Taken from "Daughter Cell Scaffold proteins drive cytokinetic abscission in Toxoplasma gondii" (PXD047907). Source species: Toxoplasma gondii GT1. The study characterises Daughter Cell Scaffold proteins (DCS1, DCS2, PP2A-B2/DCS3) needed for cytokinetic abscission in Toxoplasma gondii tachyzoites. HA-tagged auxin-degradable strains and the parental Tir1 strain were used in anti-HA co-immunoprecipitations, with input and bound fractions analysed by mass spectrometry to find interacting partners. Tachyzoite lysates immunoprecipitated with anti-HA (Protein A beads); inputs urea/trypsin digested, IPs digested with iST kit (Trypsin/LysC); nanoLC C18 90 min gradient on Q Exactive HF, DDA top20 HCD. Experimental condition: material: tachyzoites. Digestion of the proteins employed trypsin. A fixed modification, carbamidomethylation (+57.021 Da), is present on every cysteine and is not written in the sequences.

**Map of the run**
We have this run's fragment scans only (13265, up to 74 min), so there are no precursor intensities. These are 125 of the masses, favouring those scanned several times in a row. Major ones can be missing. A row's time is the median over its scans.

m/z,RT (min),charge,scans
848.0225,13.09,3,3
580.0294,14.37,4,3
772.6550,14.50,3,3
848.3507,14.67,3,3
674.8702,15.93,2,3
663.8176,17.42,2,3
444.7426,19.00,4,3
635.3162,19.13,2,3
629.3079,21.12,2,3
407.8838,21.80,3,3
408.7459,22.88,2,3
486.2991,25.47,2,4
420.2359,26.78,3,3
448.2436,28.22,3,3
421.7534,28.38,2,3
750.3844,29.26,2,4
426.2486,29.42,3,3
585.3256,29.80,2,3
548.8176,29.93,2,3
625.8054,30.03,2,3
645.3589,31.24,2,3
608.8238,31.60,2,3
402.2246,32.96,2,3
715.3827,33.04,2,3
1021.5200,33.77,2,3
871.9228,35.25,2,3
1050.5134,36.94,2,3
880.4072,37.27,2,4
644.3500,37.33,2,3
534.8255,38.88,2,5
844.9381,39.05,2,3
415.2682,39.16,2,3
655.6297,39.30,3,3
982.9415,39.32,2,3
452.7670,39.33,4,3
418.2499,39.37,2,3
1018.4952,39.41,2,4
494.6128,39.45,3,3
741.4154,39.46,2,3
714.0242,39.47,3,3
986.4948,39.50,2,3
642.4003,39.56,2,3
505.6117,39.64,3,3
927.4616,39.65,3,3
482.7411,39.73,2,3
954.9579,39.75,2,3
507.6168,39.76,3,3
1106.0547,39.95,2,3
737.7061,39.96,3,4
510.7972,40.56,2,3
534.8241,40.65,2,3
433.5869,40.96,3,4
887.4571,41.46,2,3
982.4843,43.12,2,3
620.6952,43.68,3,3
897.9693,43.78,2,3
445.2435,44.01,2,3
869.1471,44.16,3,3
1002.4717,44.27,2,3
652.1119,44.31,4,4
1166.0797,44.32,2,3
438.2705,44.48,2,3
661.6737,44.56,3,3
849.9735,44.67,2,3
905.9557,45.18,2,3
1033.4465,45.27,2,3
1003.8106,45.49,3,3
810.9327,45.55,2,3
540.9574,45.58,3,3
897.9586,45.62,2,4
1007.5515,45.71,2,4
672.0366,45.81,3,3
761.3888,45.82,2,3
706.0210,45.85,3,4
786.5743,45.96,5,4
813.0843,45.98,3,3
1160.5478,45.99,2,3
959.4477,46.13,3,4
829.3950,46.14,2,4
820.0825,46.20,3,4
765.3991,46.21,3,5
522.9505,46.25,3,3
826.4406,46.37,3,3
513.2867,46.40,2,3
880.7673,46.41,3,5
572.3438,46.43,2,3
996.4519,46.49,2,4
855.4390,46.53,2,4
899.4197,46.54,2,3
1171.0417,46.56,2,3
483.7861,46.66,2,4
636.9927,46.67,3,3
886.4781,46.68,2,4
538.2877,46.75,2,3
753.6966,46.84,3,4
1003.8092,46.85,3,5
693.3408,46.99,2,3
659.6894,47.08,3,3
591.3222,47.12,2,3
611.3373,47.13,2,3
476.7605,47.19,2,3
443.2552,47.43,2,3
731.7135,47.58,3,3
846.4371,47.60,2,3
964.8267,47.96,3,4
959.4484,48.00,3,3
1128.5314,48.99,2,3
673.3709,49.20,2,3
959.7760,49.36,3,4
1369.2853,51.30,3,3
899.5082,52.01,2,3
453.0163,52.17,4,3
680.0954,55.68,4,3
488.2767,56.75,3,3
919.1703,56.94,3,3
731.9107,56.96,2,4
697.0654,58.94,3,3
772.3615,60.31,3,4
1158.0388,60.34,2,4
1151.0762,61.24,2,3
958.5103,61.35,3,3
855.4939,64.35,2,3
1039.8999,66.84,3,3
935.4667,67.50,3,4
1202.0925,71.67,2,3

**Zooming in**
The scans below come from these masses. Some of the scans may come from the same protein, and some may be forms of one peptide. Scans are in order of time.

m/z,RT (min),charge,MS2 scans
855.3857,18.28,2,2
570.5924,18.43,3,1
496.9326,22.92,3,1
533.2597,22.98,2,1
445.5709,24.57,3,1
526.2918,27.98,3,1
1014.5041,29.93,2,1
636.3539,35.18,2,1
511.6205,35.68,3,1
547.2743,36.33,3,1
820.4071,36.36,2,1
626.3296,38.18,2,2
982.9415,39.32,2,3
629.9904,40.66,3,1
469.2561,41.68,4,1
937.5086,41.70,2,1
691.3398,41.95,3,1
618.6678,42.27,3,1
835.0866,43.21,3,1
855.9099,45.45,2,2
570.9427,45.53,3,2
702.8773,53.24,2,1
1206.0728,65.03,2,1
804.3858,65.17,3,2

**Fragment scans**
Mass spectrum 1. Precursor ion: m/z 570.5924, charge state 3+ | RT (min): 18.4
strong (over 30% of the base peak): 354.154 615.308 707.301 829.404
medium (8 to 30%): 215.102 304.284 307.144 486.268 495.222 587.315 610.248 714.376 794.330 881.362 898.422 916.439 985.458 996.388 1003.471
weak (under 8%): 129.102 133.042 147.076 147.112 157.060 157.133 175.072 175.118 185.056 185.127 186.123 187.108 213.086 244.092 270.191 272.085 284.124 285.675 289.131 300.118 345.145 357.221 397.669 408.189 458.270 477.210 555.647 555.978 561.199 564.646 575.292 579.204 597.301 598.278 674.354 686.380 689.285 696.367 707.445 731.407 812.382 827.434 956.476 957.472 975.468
Sequence: RLSEEVDSSPDSTCK (99%)
Peak labels: y1 at 147.112 | y2 at 307.144 | y3 at 408.189 | y4 at 495.222 | y5 at 610.248 | y6 at 707.301 | y6^2 at 354.154 | y7 at 794.330 | y7^2 at 397.669 | y8 at 881.362 | y9 at 996.388 | b2 at 270.191 | b3 at 357.221 | b4 at 486.268 | b5 at 615.308 | b6 at 714.376 | b7 at 829.404 | b8 at 916.439 | b9 at 1003.471 | y1-18 at 129.102 | y2-18 at 289.131 | y4-18 at 477.210 | y6-18 at 689.285 | y6-18^2 at 345.145 | b5-18 at 597.301 | b5-17 at 598.278 | b6-18 at 696.367 | b7-17 at 812.382 | b8-18 at 898.422 | b9-18 at 985.458 | a4 at 458.270 | a5 at 587.315 | a6 at 686.380 | a9 at 975.468 | int(SS-28) at 147.076 | int(SS-18) at 157.060 | int(SS) at 175.072 | int(VD-28) at 187.108 | int(PD) at 213.086 | int(VD) at 215.102 | int(SPD) at 300.118 | int(PDSTC) at 561.199 | imm C(cam) at 133.042

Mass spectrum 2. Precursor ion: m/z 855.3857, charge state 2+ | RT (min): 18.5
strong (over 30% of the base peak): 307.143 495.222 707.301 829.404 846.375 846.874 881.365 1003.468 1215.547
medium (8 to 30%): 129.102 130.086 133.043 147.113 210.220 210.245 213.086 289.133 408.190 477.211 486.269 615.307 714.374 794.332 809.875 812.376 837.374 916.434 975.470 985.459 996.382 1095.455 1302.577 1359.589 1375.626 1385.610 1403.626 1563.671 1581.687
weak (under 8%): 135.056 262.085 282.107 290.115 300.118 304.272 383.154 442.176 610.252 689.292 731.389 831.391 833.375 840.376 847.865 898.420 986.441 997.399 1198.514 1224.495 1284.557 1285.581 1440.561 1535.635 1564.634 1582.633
The same neutral mass as scan 1, at another charge and at about the same time. Recurring here: that scan's y2, y3, y4, y5, y6, y7, y8 and y9.
Sequence: RLSEEVDSSPDSTCK (99%)
Peak labels: y1 at 147.113 | y2 at 307.143 | y3 at 408.190 | y4 at 495.222 | y5 at 610.252 | y6 at 707.301 | y7 at 794.332 | y8 at 881.365 | y9 at 996.382 | y10 at 1095.455 | y11 at 1224.495 | b4 at 486.269 | b5 at 615.307 | b6 at 714.374 | b7 at 829.404 | b8 at 916.434 | b9 at 1003.468 | b11 at 1215.547 | b12 at 1302.577 | b13 at 1403.626 | y1-18 at 129.102 | y1-17 at 130.086 | y2-18 at 289.133 | y2-17 at 290.115 | y4-18 at 477.211 | y6-18 at 689.292 | b7-17 at 812.376 | b8-18 at 898.420 | b9-18 at 985.459 | b9-17 at 986.441 | b11-17 at 1198.514 | b12-18 at 1284.557 | b13-18 at 1385.610 | a9 at 975.470 | a13 at 1375.626 | prec-18^2 at 846.375 | prec-17^2 at 846.874 | int(PD) at 213.086 | int(TC) at 262.085 | int(SPD-18) at 282.107 | int(SPD) at 300.118 | imm C(cam) at 133.043

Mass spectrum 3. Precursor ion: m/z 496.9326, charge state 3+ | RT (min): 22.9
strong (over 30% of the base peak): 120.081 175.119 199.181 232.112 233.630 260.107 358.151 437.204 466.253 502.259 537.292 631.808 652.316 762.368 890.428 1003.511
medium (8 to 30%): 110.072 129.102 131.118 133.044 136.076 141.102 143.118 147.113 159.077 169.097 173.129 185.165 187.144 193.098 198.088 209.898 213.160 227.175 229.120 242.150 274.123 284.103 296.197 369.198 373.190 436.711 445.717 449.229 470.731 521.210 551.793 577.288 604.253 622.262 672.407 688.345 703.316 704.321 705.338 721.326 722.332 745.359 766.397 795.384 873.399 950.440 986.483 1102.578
Sequence: LLCVIQGQNCKR (99%)
Peak labels: y1 at 175.119 | y4 at 577.288 | y6 at 762.368 | y7 at 890.428 | y7^2 at 445.717 | y8 at 1003.511 | y8^2 at 502.259 | y9 at 1102.578 | y9^2 at 551.793 | y10^2 at 631.808 | y11^2 at 688.345 | b2 at 227.175 | y7-17 at 873.399 | y7-17^2 at 437.204 | y8-17 at 986.483 | b3-18 at 369.198 | a2 at 199.181 | int(LCV) at 373.190 | imm C(cam) at 133.044

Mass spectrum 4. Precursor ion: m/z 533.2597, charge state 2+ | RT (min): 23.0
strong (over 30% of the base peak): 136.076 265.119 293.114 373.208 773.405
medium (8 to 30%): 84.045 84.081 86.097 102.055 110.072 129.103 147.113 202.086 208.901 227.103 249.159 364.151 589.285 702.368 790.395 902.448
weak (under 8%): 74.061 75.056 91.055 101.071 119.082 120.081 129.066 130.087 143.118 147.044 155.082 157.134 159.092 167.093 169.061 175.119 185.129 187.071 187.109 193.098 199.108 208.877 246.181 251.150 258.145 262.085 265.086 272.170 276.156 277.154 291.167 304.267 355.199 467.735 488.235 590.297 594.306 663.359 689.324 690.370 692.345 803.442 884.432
Sequence: YEAITDPEK (99%)
Peak labels: y1 at 147.113 | y2 at 276.156 | y3 at 373.208 | y4 at 488.235 | y5 at 589.285 | y6 at 702.368 | y7 at 773.405 | y8 at 902.448 | b2 at 293.114 | b3 at 364.151 | y1-18 at 129.103 | y1-17 at 130.087 | y2-18 at 258.145 | y3-18 at 355.199 | y8-18 at 884.432 | a2 at 265.119 | int(AI-28) at 157.134 | int(AI) at 185.129 | int(PE-28) at 199.108 | int(PE) at 227.103 | imm T at 74.061 | imm E-18 at 84.045 | imm K-17 at 84.081 | imm L/I at 86.097 | imm E at 102.055 | imm Y at 136.076

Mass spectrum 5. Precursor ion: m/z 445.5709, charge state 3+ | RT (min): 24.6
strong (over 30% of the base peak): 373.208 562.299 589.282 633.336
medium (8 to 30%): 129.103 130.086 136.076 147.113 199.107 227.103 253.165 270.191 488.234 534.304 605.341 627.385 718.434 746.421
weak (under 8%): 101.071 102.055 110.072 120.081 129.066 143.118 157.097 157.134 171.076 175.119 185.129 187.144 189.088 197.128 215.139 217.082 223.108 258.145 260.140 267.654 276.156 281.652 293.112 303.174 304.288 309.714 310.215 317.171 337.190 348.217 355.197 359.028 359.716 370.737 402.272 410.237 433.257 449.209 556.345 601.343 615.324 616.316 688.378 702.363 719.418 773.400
Relative to scan 4, this peptide measures about 269.19 Da heavier. The peaks in common include scan 4's y1, y2, y3, y4, y5, y6 and y7. Moved by the same mass: that scan's b2 to 562.299 (b4 here), b3 to 633.336 (b5 here).
Sequence: IRYEAITDPEK (99%)
Peak labels: y1 at 147.113 | y2 at 276.156 | y3 at 373.208 | y4 at 488.234 | y5 at 589.282 | y6 at 702.363 | y7 at 773.400 | b2 at 270.191 | b3 at 433.257 | b4 at 562.299 | b4^2 at 281.652 | b5 at 633.336 | b5^2 at 317.171 | b6 at 746.421 | y1-18 at 129.103 | y1-17 at 130.086 | y2-18 at 258.145 | y3-18 at 355.197 | b2-17 at 253.165 | b5-18 at 615.324 | b5-17 at 616.316 | a4 at 534.304 | a5 at 605.341 | int(AI-28) at 157.134 | int(AI) at 185.129 | int(IT-28) at 187.144 | int(TD-28) at 189.088 | int(IT-18) at 197.128 | int(PE-28) at 199.107 | int(IT) at 215.139 | int(TD) at 217.082 | int(PE) at 227.103 | int(YE) at 293.112 | imm E at 102.055 | imm Y at 136.076

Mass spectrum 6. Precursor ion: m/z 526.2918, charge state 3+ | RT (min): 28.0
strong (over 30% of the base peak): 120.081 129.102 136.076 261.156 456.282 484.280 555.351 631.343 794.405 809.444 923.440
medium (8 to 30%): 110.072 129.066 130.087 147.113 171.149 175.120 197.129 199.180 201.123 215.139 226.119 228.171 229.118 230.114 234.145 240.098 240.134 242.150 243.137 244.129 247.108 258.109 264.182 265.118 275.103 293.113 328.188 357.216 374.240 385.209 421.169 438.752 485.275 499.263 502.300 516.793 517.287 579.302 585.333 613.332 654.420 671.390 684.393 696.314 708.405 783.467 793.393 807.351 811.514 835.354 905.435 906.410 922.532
Sequence: VKEVVVEYEQLNK (99%)
Peak labels: y1 at 147.113 | y2 at 261.156 | y3 at 374.240 | y4 at 502.300 | y5 at 631.343 | y6 at 794.405 | y7 at 923.440 | b2 at 228.171 | b3 at 357.216 | b4 at 456.282 | b5 at 555.351 | b6 at 654.420 | b7 at 783.467 | y1-18 at 129.102 | y1-17 at 130.087 | y2-17 at 244.129 | y4-17 at 485.275 | y4-17^2 at 243.137 | y5-18 at 613.332 | y7-18 at 905.435 | int(EV-28) at 201.123 | int(EV) at 229.118 | int(EQ-28) at 230.114 | int(EQ-18) at 240.098 | int(QL) at 242.150 | int(EQ) at 258.109 | int(EY-28) at 265.118 | int(EY-18) at 275.103 | int(EY) at 293.113 | int(EVV) at 328.188 | int(YEQ) at 421.169 | imm Y at 136.076

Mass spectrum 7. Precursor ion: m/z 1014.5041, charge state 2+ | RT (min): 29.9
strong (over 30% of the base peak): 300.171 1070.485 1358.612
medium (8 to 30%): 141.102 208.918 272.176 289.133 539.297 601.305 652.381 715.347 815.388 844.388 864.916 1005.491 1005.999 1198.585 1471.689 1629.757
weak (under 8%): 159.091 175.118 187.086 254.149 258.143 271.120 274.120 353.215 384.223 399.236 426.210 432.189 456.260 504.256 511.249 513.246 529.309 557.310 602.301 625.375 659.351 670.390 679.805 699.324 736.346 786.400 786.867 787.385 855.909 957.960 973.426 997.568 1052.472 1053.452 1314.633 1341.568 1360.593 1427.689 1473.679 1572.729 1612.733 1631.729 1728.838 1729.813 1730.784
Sequence: LWVGTICKPEENPNTNR (99%)
Peak labels: y1 at 175.118 | y4 at 504.256 | y5 at 601.305 | y6 at 715.347 | y7 at 844.388 | y8 at 973.426 | y9 at 1070.485 | y10 at 1198.585 | y11 at 1358.612 | y11^2 at 679.805 | y12 at 1471.689 | y12^2 at 736.346 | y13 at 1572.729 | y13^2 at 786.867 | y14 at 1629.757 | y14^2 at 815.388 | y15 at 1728.838 | y15^2 at 864.916 | y16^2 at 957.960 | b2 at 300.171 | b3 at 399.236 | b4 at 456.260 | b5 at 557.310 | b6 at 670.390 | b12 at 1427.689 | y9-18 at 1052.472 | y9-17 at 1053.452 | y11-17 at 1341.568 | y14-17 at 1612.733 | y15-18^2 at 855.909 | b5-18 at 539.297 | b6-18 at 652.381 | a2 at 272.176 | a5 at 529.309 | prec-18^2 at 1005.491 | prec-17^2 at 1005.999 | int(VGT) at 258.143 | int(IC) at 274.120 | int(CK) at 289.133 | int(GTIC) at 432.189 | imm W at 159.091

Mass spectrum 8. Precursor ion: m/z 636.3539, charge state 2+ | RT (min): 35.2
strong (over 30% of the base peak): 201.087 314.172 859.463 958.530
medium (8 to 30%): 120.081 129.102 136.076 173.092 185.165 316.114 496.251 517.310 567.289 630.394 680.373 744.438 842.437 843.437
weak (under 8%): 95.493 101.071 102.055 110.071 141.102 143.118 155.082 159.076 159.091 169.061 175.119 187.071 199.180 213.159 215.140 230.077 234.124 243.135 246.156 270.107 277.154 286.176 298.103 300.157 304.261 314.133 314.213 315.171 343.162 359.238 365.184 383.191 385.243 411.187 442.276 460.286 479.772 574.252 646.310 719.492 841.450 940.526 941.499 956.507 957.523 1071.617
Sequence: AELVN(deam)NLGTIAR (98%)
Peak labels: y1 at 175.119 | y2 at 246.156 | y3 at 359.238 | y4 at 460.286 | y5 at 517.310 | y6 at 630.394 | y7 at 744.438 | y8 at 859.463 | y9 at 958.530 | y9^2 at 479.772 | y10 at 1071.617 | b2 at 201.087 | b3 at 314.172 | y4-18 at 442.276 | y8-18 at 841.450 | y8-17 at 842.437 | y9-18 at 940.526 | y9-17 at 941.499 | a2 at 173.092 | a3 at 286.176 | int(GT) at 159.076 | int(LV-28) at 185.165 | int(LV) at 213.159 | int(TI) at 215.140 | int(N(deam)N) at 230.077 | int(EL) at 243.135 | int(N(deam)NL) at 343.162 | int(LGTI) at 385.243 | imm E at 102.055

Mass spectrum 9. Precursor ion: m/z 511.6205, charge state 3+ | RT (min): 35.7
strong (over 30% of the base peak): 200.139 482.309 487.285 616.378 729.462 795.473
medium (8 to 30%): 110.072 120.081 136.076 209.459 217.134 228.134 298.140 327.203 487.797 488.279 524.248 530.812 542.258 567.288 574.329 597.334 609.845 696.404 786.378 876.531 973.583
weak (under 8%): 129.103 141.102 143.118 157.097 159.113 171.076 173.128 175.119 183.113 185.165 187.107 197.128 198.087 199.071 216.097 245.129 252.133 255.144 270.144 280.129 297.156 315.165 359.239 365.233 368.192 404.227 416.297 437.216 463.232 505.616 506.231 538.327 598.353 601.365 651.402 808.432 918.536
Sequence: QSVASSPFLEALRK (99%)
Peak labels: y3 at 416.297 | y5 at 616.378 | y6 at 729.462 | y6^2 at 365.233 | y7 at 876.531 | y8 at 973.583 | y9^2 at 530.812 | y10^2 at 574.329 | y11^2 at 609.845 | b2 at 216.097 | b3 at 315.165 | y1-18 at 129.103 | y3-17^2 at 200.139 | b2-18 at 198.087 | b2-17 at 199.071 | b3-18 at 297.156 | b3-17 at 298.140 | b4-18 at 368.192 | b6-18 at 542.258 | b8-18 at 786.378 | prec-18^3 at 505.616 | imm F at 120.081

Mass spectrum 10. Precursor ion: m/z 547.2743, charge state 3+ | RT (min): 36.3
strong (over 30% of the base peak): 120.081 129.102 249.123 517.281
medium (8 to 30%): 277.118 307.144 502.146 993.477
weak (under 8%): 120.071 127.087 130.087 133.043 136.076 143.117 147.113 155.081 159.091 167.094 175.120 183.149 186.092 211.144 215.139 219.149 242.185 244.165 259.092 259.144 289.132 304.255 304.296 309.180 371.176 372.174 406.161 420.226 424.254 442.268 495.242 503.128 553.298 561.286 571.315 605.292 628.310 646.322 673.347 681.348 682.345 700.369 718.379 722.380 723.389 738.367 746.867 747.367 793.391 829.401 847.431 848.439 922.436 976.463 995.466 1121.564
Sequence: FEELKAEFEPLCK (99%)
Peak labels: y1 at 147.113 | y2 at 307.144 | y3 at 420.226 | y4 at 517.281 | y4^2 at 259.144 | y5 at 646.322 | y6 at 793.391 | y7 at 922.436 | y8 at 993.477 | y9 at 1121.564 | y9^2 at 561.286 | y11^2 at 682.345 | y12^2 at 746.867 | b2 at 277.118 | b3 at 406.161 | b6 at 718.379 | y1-18 at 129.102 | y1-17 at 130.087 | y2-18 at 289.132 | y5-18 at 628.310 | y11-18^2 at 673.347 | b6-18 at 700.369 | b7-18 at 829.401 | a2 at 249.123 | int(PL-28) at 183.149 | int(PL) at 211.144 | int(LK) at 242.185 | int(EE) at 259.092 | int(PLC) at 371.176 | int(EEL) at 372.174 | int(ELKA) at 442.268 | imm F at 120.081 | imm C(cam) at 133.043 | y12^2 isotope at 747.367

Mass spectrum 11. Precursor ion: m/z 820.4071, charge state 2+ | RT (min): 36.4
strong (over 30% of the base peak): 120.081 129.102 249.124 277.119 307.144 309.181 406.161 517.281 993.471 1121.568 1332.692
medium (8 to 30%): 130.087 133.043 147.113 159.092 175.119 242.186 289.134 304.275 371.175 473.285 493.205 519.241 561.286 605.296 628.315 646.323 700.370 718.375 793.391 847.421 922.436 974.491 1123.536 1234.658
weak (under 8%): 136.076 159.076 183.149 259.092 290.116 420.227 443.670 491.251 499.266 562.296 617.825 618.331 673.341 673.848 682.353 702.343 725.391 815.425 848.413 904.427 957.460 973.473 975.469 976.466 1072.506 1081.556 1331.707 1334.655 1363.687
Same neutral mass as scan 10, in a different charge state and at about the same time. The peaks in common include that scan's y4, y5, y6, y7, y8, y9, y9^2 and y11^2.
Sequence: FEELKAEFEPLCK (99%)
Peak labels: y1 at 147.113 | y2 at 307.144 | y3 at 420.227 | y4 at 517.281 | y5 at 646.323 | y6 at 793.391 | y7 at 922.436 | y8 at 993.471 | y9 at 1121.568 | y9^2 at 561.286 | y10 at 1234.658 | y10^2 at 617.825 | y11 at 1363.687 | y11^2 at 682.353 | b2 at 277.119 | b3 at 406.161 | b4 at 519.241 | b6 at 718.375 | b7 at 847.421 | b9 at 1123.536 | y1-18 at 129.102 | y1-17 at 130.087 | y2-18 at 289.134 | y2-17 at 290.116 | y5-18 at 628.315 | y7-18 at 904.427 | y8-18 at 975.469 | y11-18^2 at 673.341 | b6-18 at 700.370 | a2 at 249.124 | a4 at 491.251 | int(LK) at 242.186 | int(EE) at 259.092 | int(PLC) at 371.175 | imm F at 120.081 | imm C(cam) at 133.043 | y10^2 isotope at 618.331 | y11-18^2 isotope at 673.848 | y8-18 isotope at 976.466

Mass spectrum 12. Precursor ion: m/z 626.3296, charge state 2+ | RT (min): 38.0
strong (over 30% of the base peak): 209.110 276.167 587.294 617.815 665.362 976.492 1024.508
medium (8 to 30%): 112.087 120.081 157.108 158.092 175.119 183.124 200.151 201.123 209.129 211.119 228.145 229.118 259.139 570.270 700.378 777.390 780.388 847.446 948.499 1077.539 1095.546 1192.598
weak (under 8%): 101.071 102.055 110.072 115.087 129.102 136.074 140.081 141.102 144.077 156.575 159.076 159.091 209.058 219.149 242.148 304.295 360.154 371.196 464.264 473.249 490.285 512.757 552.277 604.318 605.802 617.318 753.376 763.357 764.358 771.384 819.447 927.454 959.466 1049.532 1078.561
Sequence: RAPFDLFETR (99%)
Peak labels: y1 at 175.119 | y2 at 276.167 | y4 at 552.277 | y5 at 665.362 | y6 at 780.388 | y7 at 927.454 | y8 at 1024.508 | y8^2 at 512.757 | y9 at 1095.546 | b2 at 228.145 | b5 at 587.294 | b6 at 700.378 | b7 at 847.446 | b8 at 976.492 | b9 at 1077.539 | y1-18 at 157.108 | y1-17 at 158.092 | y2-17 at 259.139 | y6-17 at 763.357 | b2-17 at 211.119 | b5-17 at 570.270 | b8-17 at 959.466 | a2 at 200.151 | a7 at 819.447 | a8 at 948.499 | prec-18^2 at 617.318 | prec-17^2 at 617.815 | int(DL-28) at 201.123 | int(DL) at 229.118 | int(PFD) at 360.154 | imm E at 102.055 | imm R-17 at 112.087 | imm F at 120.081

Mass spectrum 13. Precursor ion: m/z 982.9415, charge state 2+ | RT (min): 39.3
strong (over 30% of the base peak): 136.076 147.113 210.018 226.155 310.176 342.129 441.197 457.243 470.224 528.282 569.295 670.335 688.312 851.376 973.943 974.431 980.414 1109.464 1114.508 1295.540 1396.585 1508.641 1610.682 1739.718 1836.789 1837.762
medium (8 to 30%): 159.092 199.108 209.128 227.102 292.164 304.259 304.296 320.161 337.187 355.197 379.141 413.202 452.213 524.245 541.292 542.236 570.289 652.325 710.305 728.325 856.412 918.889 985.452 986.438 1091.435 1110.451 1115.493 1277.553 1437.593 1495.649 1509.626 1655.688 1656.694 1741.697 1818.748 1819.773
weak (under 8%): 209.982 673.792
Sequence: KPEDVTWEEYCAFYK (99%)
Peak labels: y1 at 147.113 | y2 at 310.176 | y3 at 457.243 | y4 at 528.282 | y5 at 688.312 | y6 at 851.376 | y7 at 980.414 | y8 at 1109.464 | y9 at 1295.540 | y10 at 1396.585 | y11 at 1495.649 | y12 at 1610.682 | y13 at 1739.718 | y14 at 1836.789 | y14^2 at 918.889 | b2 at 226.155 | b3 at 355.197 | b4 at 470.224 | b5 at 569.295 | b6 at 670.335 | b7 at 856.412 | b8 at 985.452 | b9 at 1114.508 | b10 at 1277.553 | b11 at 1437.593 | b12 at 1508.641 | b13 at 1655.688 | b14 at 1818.748 | y2-18 at 292.164 | y8-18 at 1091.435 | y14-17 at 1819.773 | b2-17 at 209.128 | b3-18 at 337.187 | b4-18 at 452.213 | b6-18 at 652.325 | b11-18^2 at 710.305 | prec-18^2 at 973.943 | prec-17^2 at 974.431 | int(PE-28) at 199.108 | int(PE) at 227.102 | int(PED) at 342.129 | int(CAF) at 379.141 | int(PEDV) at 441.197 | int(PEDVTW) at 728.325 | imm Y at 136.076 | imm W at 159.092 | b13 isotope at 1656.694

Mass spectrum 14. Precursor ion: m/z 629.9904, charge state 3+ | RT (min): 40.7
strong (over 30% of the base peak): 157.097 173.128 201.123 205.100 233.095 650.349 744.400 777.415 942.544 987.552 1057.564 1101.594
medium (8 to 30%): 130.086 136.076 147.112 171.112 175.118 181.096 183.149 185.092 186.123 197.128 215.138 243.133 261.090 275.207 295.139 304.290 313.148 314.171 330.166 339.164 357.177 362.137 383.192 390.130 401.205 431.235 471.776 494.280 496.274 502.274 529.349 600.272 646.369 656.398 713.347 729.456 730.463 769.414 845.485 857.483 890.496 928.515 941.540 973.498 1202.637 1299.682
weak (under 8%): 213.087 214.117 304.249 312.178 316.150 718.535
Sequence: TMEINPTNPIMEELKK (99%)
Peak labels: y1 at 147.112 | y2 at 275.207 | y5 at 646.369 | y6 at 777.415 | y7 at 890.496 | y8 at 987.552 | y8^2 at 494.280 | y9 at 1101.594 | y10 at 1202.637 | y11 at 1299.682 | y11^2 at 650.349 | b2 at 233.095 | b3 at 362.137 | y1-17 at 130.086 | a2 at 205.100 | int(NPT-18) at 295.139 | int(NPT) at 313.148 | int(EIN-18) at 339.164 | int(EIN) at 357.177 | int(MEE) at 390.130 | int(PIMEEL) at 713.347

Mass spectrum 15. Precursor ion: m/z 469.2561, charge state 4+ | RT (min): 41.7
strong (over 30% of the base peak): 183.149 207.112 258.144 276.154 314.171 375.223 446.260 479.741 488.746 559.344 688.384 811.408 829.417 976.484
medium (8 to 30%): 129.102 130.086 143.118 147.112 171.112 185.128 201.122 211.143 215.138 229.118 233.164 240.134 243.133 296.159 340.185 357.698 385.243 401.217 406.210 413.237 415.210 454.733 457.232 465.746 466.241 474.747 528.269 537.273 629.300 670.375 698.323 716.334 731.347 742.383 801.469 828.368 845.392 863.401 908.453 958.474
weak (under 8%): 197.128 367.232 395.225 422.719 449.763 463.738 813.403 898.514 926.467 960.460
Sequence: KHSEFISFPIELAVEK (99%)
Peak labels: y1 at 147.112 | y2 at 276.154 | y3 at 375.223 | y4 at 446.260 | y5 at 559.344 | y6 at 688.384 | y7 at 801.469 | y8 at 898.514 | y8^2 at 449.763 | b5 at 629.300 | b6 at 742.383 | b7 at 829.417 | b7^2 at 415.210 | b8 at 976.484 | b8^2 at 488.746 | b9^2 at 537.273 | y1-18 at 129.102 | y1-17 at 130.086 | y2-18 at 258.144 | y6-18 at 670.375 | b7-18 at 811.408 | b7-18^2 at 406.210 | b8-18 at 958.474 | b8-18^2 at 479.741 | b9-18^2 at 528.269 | int(AV-28) at 143.118 | int(AV) at 171.112 | int(PI-28) at 183.149 | int(LA) at 185.128 | int(IS) at 201.122 | int(PI) at 211.143 | int(IE-28) at 215.138 | int(VE) at 229.118 | int(IE) at 243.133 | int(ELA-18) at 296.159 | int(ELA) at 314.171 | int(PIE) at 340.185 | int(ELAV) at 413.237

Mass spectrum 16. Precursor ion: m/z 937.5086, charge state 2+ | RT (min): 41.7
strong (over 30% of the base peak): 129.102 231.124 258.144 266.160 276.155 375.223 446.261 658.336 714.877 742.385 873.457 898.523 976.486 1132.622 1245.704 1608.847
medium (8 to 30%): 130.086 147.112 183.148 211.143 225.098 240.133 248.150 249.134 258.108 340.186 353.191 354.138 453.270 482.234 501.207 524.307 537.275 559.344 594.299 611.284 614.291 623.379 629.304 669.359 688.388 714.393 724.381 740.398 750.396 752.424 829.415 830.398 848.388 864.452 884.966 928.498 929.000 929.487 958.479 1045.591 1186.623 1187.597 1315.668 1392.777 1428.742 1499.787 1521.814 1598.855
The same neutral mass as scan 15, in a different charge state and at about the same time. Recurring here: that scan's b9^2, y1, y2, y3, y4, y5, y6 and y8.
Sequence: KHSEFISFPIELAVEK (99%)
Peak labels: y1 at 147.112 | y2 at 276.155 | y3 at 375.223 | y4 at 446.261 | y5 at 559.344 | y6 at 688.388 | y8 at 898.523 | y9 at 1045.591 | y10 at 1132.622 | y11 at 1245.704 | y12 at 1392.777 | y13 at 1521.814 | y14 at 1608.847 | y15^2 at 873.457 | b2 at 266.160 | b3 at 353.191 | b4 at 482.234 | b5 at 629.304 | b6 at 742.385 | b7 at 829.415 | b8 at 976.486 | b9^2 at 537.275 | b10 at 1186.623 | b11 at 1315.668 | b11^2 at 658.336 | b12 at 1428.742 | b12^2 at 714.877 | b13 at 1499.787 | b13^2 at 750.396 | b14 at 1598.855 | b15^2 at 864.452 | y1-18 at 129.102 | y1-17 at 130.086 | y2-18 at 258.144 | b2-18 at 248.150 | b2-17 at 249.134 | b6-18 at 724.381 | b8-18 at 958.479 | a6 at 714.393 | prec-18^2 at 928.498 | int(PI-28) at 183.148 | int(PI) at 211.143 | int(HS) at 225.098 | int(PIE) at 340.186 | int(HSE) at 354.138 | int(PIEL) at 453.270 | int(HSEF) at 501.207 | int(PIELA) at 524.307 | int(PIELAV) at 623.379 | prec-18^2 isotope at 929.000

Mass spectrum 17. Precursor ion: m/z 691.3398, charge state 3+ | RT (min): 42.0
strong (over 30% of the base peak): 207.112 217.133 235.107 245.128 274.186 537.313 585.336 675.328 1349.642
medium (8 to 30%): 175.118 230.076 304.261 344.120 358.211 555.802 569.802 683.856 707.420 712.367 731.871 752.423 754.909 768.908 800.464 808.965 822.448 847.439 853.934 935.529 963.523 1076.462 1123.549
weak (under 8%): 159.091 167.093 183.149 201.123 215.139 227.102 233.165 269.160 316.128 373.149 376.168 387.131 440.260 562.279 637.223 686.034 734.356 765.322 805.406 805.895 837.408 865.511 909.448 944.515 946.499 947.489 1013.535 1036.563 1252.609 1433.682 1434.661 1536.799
Sequence: AYMPFLPECYSKPVDVR (99%)
Peak labels: y1 at 175.118 | y2 at 274.186 | y5 at 585.336 | y7 at 800.464 | y8 at 963.523 | y9 at 1123.549 | y9^2 at 562.279 | y10 at 1252.609 | y11 at 1349.642 | y11^2 at 675.328 | y12^2 at 731.871 | y13^2 at 805.406 | y14^2 at 853.934 | b2 at 235.107 | y8-17 at 946.499 | a2 at 207.112 | int(PF-28) at 217.133 | int(PE) at 227.102 | int(PF) at 245.128 | int(PFL) at 358.211 | int(MPF) at 376.168 | int(PEC) at 387.131 | int(PECYS) at 637.223 | int(PECYSK) at 765.322

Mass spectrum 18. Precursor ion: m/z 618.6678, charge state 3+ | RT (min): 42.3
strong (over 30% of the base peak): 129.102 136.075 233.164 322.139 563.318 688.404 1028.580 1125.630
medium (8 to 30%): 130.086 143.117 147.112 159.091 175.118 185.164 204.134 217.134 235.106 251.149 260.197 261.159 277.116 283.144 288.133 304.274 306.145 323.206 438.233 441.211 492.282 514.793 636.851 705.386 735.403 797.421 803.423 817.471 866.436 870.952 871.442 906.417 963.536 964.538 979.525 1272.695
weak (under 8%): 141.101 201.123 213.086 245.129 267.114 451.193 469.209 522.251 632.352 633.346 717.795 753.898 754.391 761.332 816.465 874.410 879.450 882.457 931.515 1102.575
Sequence: IFSAYFPPKDPVTMLK (99%)
Peak labels: y1 at 147.112 | y2 at 260.197 | y4 at 492.282 | y6 at 688.404 | y7 at 803.423 | y8 at 931.515 | y9 at 1028.580 | y9^2 at 514.793 | y10 at 1125.630 | y10^2 at 563.318 | y11 at 1272.695 | y11^2 at 636.851 | y13^2 at 753.898 | y14^2 at 797.421 | y15^2 at 870.952 | b2 at 261.159 | y1-18 at 129.102 | y1-17 at 130.086 | a2 at 233.164 | int(VT) at 201.123 | int(DP) at 213.086 | int(FP-28) at 217.134 | int(FS) at 235.106 | int(FP) at 245.129 | int(FSA-18) at 288.133 | int(FSA) at 306.145 | int(SAY) at 322.139 | int(PPK) at 323.206 | int(PPKD) at 438.233 | int(FSAY) at 469.209 | imm Y at 136.075

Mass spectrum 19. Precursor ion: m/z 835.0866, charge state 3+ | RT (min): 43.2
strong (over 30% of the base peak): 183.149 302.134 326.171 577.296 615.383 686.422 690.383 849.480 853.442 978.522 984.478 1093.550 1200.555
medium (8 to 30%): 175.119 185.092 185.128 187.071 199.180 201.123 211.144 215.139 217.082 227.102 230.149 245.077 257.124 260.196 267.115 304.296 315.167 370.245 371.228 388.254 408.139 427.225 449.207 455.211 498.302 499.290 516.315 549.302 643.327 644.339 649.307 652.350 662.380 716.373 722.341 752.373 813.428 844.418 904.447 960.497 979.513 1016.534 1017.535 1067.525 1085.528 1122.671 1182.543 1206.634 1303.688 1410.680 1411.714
Sequence: KGYEVIYMTDPIDEYAVQQLK (99%)
Peak labels: y2 at 260.196 | y3 at 388.254 | y4 at 516.315 | y5 at 615.383 | y6 at 686.422 | y7 at 849.480 | y8 at 978.522 | y9 at 1093.550 | y10 at 1206.634 | y11 at 1303.688 | y11^2 at 652.350 | b5 at 577.296 | b6 at 690.383 | b7 at 853.442 | b7^2 at 427.225 | b8 at 984.478 | b9 at 1085.528 | b10 at 1200.555 | b11^2 at 649.307 | b12 at 1410.680 | y3-18 at 370.245 | y3-17 at 371.228 | y4-18 at 498.302 | y4-17 at 499.290 | b9-18 at 1067.525 | b10-18 at 1182.543 | a5 at 549.302 | int(PI-28) at 183.149 | int(PI) at 211.144 | int(TD) at 217.082 | int(DE) at 245.077 | int(QQ) at 257.124 | int(DPI) at 326.171 | int(DEY) at 408.139 | int(PIDE) at 455.211

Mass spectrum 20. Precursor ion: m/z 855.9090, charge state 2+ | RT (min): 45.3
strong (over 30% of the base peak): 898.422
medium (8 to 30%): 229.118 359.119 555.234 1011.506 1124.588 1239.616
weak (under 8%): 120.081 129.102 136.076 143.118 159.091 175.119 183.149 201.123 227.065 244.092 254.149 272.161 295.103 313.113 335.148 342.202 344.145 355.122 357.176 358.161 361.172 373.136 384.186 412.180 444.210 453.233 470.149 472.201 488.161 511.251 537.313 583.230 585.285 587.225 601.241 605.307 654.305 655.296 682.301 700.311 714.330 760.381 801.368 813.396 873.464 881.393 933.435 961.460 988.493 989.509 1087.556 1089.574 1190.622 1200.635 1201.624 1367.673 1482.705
Sequence: VEDQDLLPFVGYCR (99%)
Peak labels: y1 at 175.119 | y2 at 335.148 | y4 at 555.234 | y5 at 654.305 | y6 at 801.368 | y7 at 898.422 | y8 at 1011.506 | y9 at 1124.588 | y10 at 1239.616 | y11 at 1367.673 | y12 at 1482.705 | b2 at 229.118 | b3 at 344.145 | b4 at 472.201 | b5 at 587.225 | b6 at 700.311 | b7 at 813.396 | y7-17 at 881.393 | b6-18 at 682.301 | a2 at 201.123 | a4 at 444.210 | int(DQ) at 244.092 | int(DLL) at 342.202 | int(EDQ-18) at 355.122 | int(QDL) at 357.176 | int(DQD) at 359.119 | int(EDQ) at 373.136 | int(EDQD) at 488.161 | imm F at 120.081 | imm Y at 136.076

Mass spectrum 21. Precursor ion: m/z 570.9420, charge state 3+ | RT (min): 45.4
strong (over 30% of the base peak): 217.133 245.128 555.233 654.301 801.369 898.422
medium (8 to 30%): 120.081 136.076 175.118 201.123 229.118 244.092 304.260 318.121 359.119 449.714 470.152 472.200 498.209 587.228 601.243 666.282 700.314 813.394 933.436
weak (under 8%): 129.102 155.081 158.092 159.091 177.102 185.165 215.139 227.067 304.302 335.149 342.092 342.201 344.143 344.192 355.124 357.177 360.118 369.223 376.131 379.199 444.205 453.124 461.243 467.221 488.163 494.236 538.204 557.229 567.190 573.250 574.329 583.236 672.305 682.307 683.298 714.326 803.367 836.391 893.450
The same neutral mass as scan 20, in a different charge state and at about the same time. Recurring here: scan 20's b6, b7, y1, y2, y4, y5, y6 and y7.
Sequence: VEDQDLLPFVGYCR (99%)
Peak labels: y1 at 175.118 | y2 at 335.149 | y3 at 498.209 | y4 at 555.233 | y5 at 654.301 | y6 at 801.369 | y7 at 898.422 | y7^2 at 449.714 | b2 at 229.118 | b3 at 344.143 | b4 at 472.200 | b5 at 587.228 | b6 at 700.314 | b7 at 813.394 | y1-17 at 158.092 | y2-17 at 318.121 | y4-17 at 538.204 | b6-18 at 682.307 | a2 at 201.123 | a4 at 444.205 | int(PF-28) at 217.133 | int(DQ) at 244.092 | int(PF) at 245.128 | int(DLL) at 342.201 | int(QDL) at 357.177 | int(DQD) at 359.119 | int(EDQD) at 488.163 | imm F at 120.081 | imm Y at 136.076

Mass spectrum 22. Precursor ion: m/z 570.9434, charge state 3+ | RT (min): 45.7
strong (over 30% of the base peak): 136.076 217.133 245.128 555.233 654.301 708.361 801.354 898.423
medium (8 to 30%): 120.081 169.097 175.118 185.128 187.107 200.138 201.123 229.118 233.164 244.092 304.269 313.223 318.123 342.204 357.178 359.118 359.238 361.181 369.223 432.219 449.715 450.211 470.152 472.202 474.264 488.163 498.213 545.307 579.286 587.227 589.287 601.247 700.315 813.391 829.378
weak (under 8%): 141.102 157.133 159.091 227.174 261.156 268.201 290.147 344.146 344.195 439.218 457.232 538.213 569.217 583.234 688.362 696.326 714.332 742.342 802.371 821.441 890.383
The same precursor as scan 21 and at about the same time. Shared peaks include scan 21's b6, b7, y1, y3, y4, y5, y7 and y7^2.
Sequence: VEDQDLLPFVGYCR (99%)
Peak labels: y1 at 175.118 | y3 at 498.213 | y4 at 555.233 | y5 at 654.301 | y7 at 898.423 | y7^2 at 449.715 | b2 at 229.118 | b3 at 344.146 | b4 at 472.202 | b5 at 587.227 | b6 at 700.315 | b7 at 813.391 | y2-17 at 318.123 | y4-17 at 538.213 | b5-18 at 569.217 | a2 at 201.123 | int(PF-28) at 217.133 | int(LL) at 227.174 | int(DQ) at 244.092 | int(PF) at 245.128 | int(DLL) at 342.204 | int(PFV) at 344.195 | int(QDL) at 357.178 | int(DQD) at 359.118 | int(EDQD) at 488.163 | imm F at 120.081 | imm Y at 136.076
Probably mixed in: LALPAVGMGASYFAADR [z=3] - b2 at 185.128 | y2 at 290.147 | y3 at 361.181 | y4 at 432.219 | y5 at 579.286 | y7 at 829.378

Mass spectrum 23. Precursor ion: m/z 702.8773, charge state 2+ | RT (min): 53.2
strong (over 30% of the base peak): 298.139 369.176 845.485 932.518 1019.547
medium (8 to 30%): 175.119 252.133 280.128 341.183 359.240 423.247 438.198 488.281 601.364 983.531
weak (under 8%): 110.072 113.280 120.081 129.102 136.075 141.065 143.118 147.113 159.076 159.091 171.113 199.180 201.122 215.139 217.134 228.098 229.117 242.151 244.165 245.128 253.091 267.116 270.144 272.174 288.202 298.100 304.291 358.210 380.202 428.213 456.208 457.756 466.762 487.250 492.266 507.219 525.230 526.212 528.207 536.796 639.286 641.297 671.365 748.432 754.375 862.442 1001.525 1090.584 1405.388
Compared with scan 9, the neutral mass is about 128.10 Da lighter. Shifted by that mass: scan 9's y3 to 288.202 (y2 here), y5 to 488.281 (y4 here), y6 to 601.364 (y5 here), y7 to 748.432 (y6 here), y8 to 845.485 (y7 here).
Sequence: QSVASSPFLEALR (99%)
Peak labels: y1 at 175.119 | y2 at 288.202 | y3 at 359.240 | y4 at 488.281 | y5 at 601.364 | y6 at 748.432 | y7 at 845.485 | y7^2 at 423.247 | y8 at 932.518 | y8^2 at 466.762 | y9 at 1019.547 | y10 at 1090.584 | y8-18^2 at 457.756 | y10-18^2 at 536.796 | b3-17 at 298.139 | b4-17 at 369.176 | b5-17 at 456.208 | int(AS-18) at 141.065 | int(VA-28) at 143.118 | int(AS) at 159.076 | int(VA) at 171.113 | int(PF-28) at 217.134 | int(PF) at 245.128 | int(PFL) at 358.210 | int(PFLE) at 487.250 | imm F at 120.081

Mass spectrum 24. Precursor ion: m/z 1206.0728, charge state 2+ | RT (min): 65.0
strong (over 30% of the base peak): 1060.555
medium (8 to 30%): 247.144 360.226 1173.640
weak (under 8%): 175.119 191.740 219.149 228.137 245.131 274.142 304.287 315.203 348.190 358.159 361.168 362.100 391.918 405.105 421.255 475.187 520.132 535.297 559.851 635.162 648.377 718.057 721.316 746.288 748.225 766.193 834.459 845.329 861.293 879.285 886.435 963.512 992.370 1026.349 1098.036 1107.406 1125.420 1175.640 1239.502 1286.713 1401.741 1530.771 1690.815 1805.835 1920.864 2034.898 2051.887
Sequence: VFIMDDCEDLIPEWLNFVR (99%)
Peak labels: y1 at 175.119 | y3 at 421.255 | y4 at 535.297 | y5 at 648.377 | y6 at 834.459 | y7 at 963.512 | y8 at 1060.555 | y9 at 1173.640 | y10 at 1286.713 | y11 at 1401.741 | y12 at 1530.771 | y13 at 1690.815 | y14 at 1805.835 | y15 at 1920.864 | y16 at 2051.887 | b2 at 247.144 | b3 at 360.226 | b6 at 721.316 | b9 at 1125.420 | y16-17 at 2034.898 | b8-18 at 992.370 | b9-18 at 1107.406 | a2 at 219.149 | int(IM) at 245.131 | int(EDL) at 358.159 | int(MDD) at 362.100 | int(DCE) at 405.105 | int(DDCE) at 520.132

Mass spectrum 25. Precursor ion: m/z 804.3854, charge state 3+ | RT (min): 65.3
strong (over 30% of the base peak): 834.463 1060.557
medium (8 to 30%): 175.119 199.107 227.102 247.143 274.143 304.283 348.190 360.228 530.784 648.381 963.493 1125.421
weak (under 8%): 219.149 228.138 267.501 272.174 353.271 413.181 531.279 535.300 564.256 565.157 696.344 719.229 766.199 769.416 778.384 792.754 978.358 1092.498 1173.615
The same neutral mass as scan 24, at another charge and at about the same time. Shared peaks include scan 24's b3, b9, y1, y4, y5, y6, y7 and y8.
Sequence: VFIMDDCEDLIPEWLNFVR (99%)
Peak labels: y1 at 175.119 | y4 at 535.300 | y5 at 648.381 | y6 at 834.463 | y7 at 963.493 | y8 at 1060.557 | y8^2 at 530.784 | b2 at 247.143 | b3 at 360.228 | b9 at 1125.421 | a2 at 219.149 | int(PE-28) at 199.107 | int(PE) at 227.102 | int(PEW) at 413.181

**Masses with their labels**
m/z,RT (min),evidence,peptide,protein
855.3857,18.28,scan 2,RLSEEVDSSPDSTCK,Uncharacterized protein (A0A125YG58)
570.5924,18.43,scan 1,RLSEEVDSSPDSTCK,Uncharacterized protein (A0A125YG58)
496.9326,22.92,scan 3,LLCVIQGQNCKR,Uncharacterized protein (A0A125YG58)
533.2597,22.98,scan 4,YEAITDPEK,Heat shock protein HSP90 (A0A125YVB6)
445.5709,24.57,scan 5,IRYEAITDPEK,Heat shock protein HSP90 (A0A125YVB6)
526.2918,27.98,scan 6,VKEVVVEYEQLNK,Heat shock protein HSP90 (A0A125YVB6)
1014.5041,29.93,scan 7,LWVGTICKPEENPNTNR,Uncharacterized protein (A0A125YG58)
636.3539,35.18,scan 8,AELVN(deam)NLGTIAR,Heat shock protein HSP90 (A0A125YVB6)
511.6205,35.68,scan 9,QSVASSPFLEALRK,Heat shock protein HSP90 (A0A125YVB6)
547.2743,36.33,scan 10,FEELKAEFEPLCK,Heat shock protein HSP90 (A0A125YVB6)
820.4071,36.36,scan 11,FEELKAEFEPLCK,Heat shock protein HSP90 (A0A125YVB6)
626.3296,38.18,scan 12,RAPFDLFETR,Heat shock protein HSP90 (A0A125YVB6)
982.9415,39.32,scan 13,KPEDVTWEEYCAFYK,Heat shock protein HSP90 (A0A125YVB6)
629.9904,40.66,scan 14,TMEINPTNPIMEELKK,Heat shock protein HSP90 (A0A125YVB6)
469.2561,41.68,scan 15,KHSEFISFPIELAVEK,Heat shock protein HSP90 (A0A125YVB6)
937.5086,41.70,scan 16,KHSEFISFPIELAVEK,Heat shock protein HSP90 (A0A125YVB6)
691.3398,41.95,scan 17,AYMPFLPECYSKPVDVR,Uncharacterized protein (A0A125YG58)
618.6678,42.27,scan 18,IFSAYFPPKDPVTMLK,Uncharacterized protein (A0A125YG58)
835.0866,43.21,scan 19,KGYEVIYMTDPIDEYAVQQLK,Heat shock protein HSP90 (A0A125YVB6)
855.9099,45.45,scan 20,VEDQDLLPFVGYCR,Uncharacterized protein (A0A125YG58)
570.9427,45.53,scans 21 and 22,VEDQDLLPFVGYCR,Uncharacterized protein (A0A125YG58)
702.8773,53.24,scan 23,QSVASSPFLEALR,Heat shock protein HSP90 (A0A125YVB6)
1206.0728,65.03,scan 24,VFIMDDCEDLIPEWLNFVR,Heat shock protein HSP90 (A0A125YVB6)
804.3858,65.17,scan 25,VFIMDDCEDLIPEWLNFVR,Heat shock protein HSP90 (A0A125YVB6)

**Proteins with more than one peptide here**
- Scans 1, 2, 3, 7, 17, 18, 20, 21 and 22: 6 peptides of Uncharacterized protein (TGGT1_211030, A0A125YG58). These scans cover residues 7-20, 52-67, 80-122 and 125-141 of its 191 residues.
- Scans 4, 5, 6, 8, 9, 10, 11, 12, 13, 14, 15, 16, 19, 23, 24 and 25: 13 peptides of Heat shock protein HSP90 (TGGT1_288380, A0A125YVB6). These scans cover residues 46-56, 88-99, 198-213, 257-269, 277-291, 323-332, 345-363, 477-511, 538-550 and 610-625 of its 708 residues.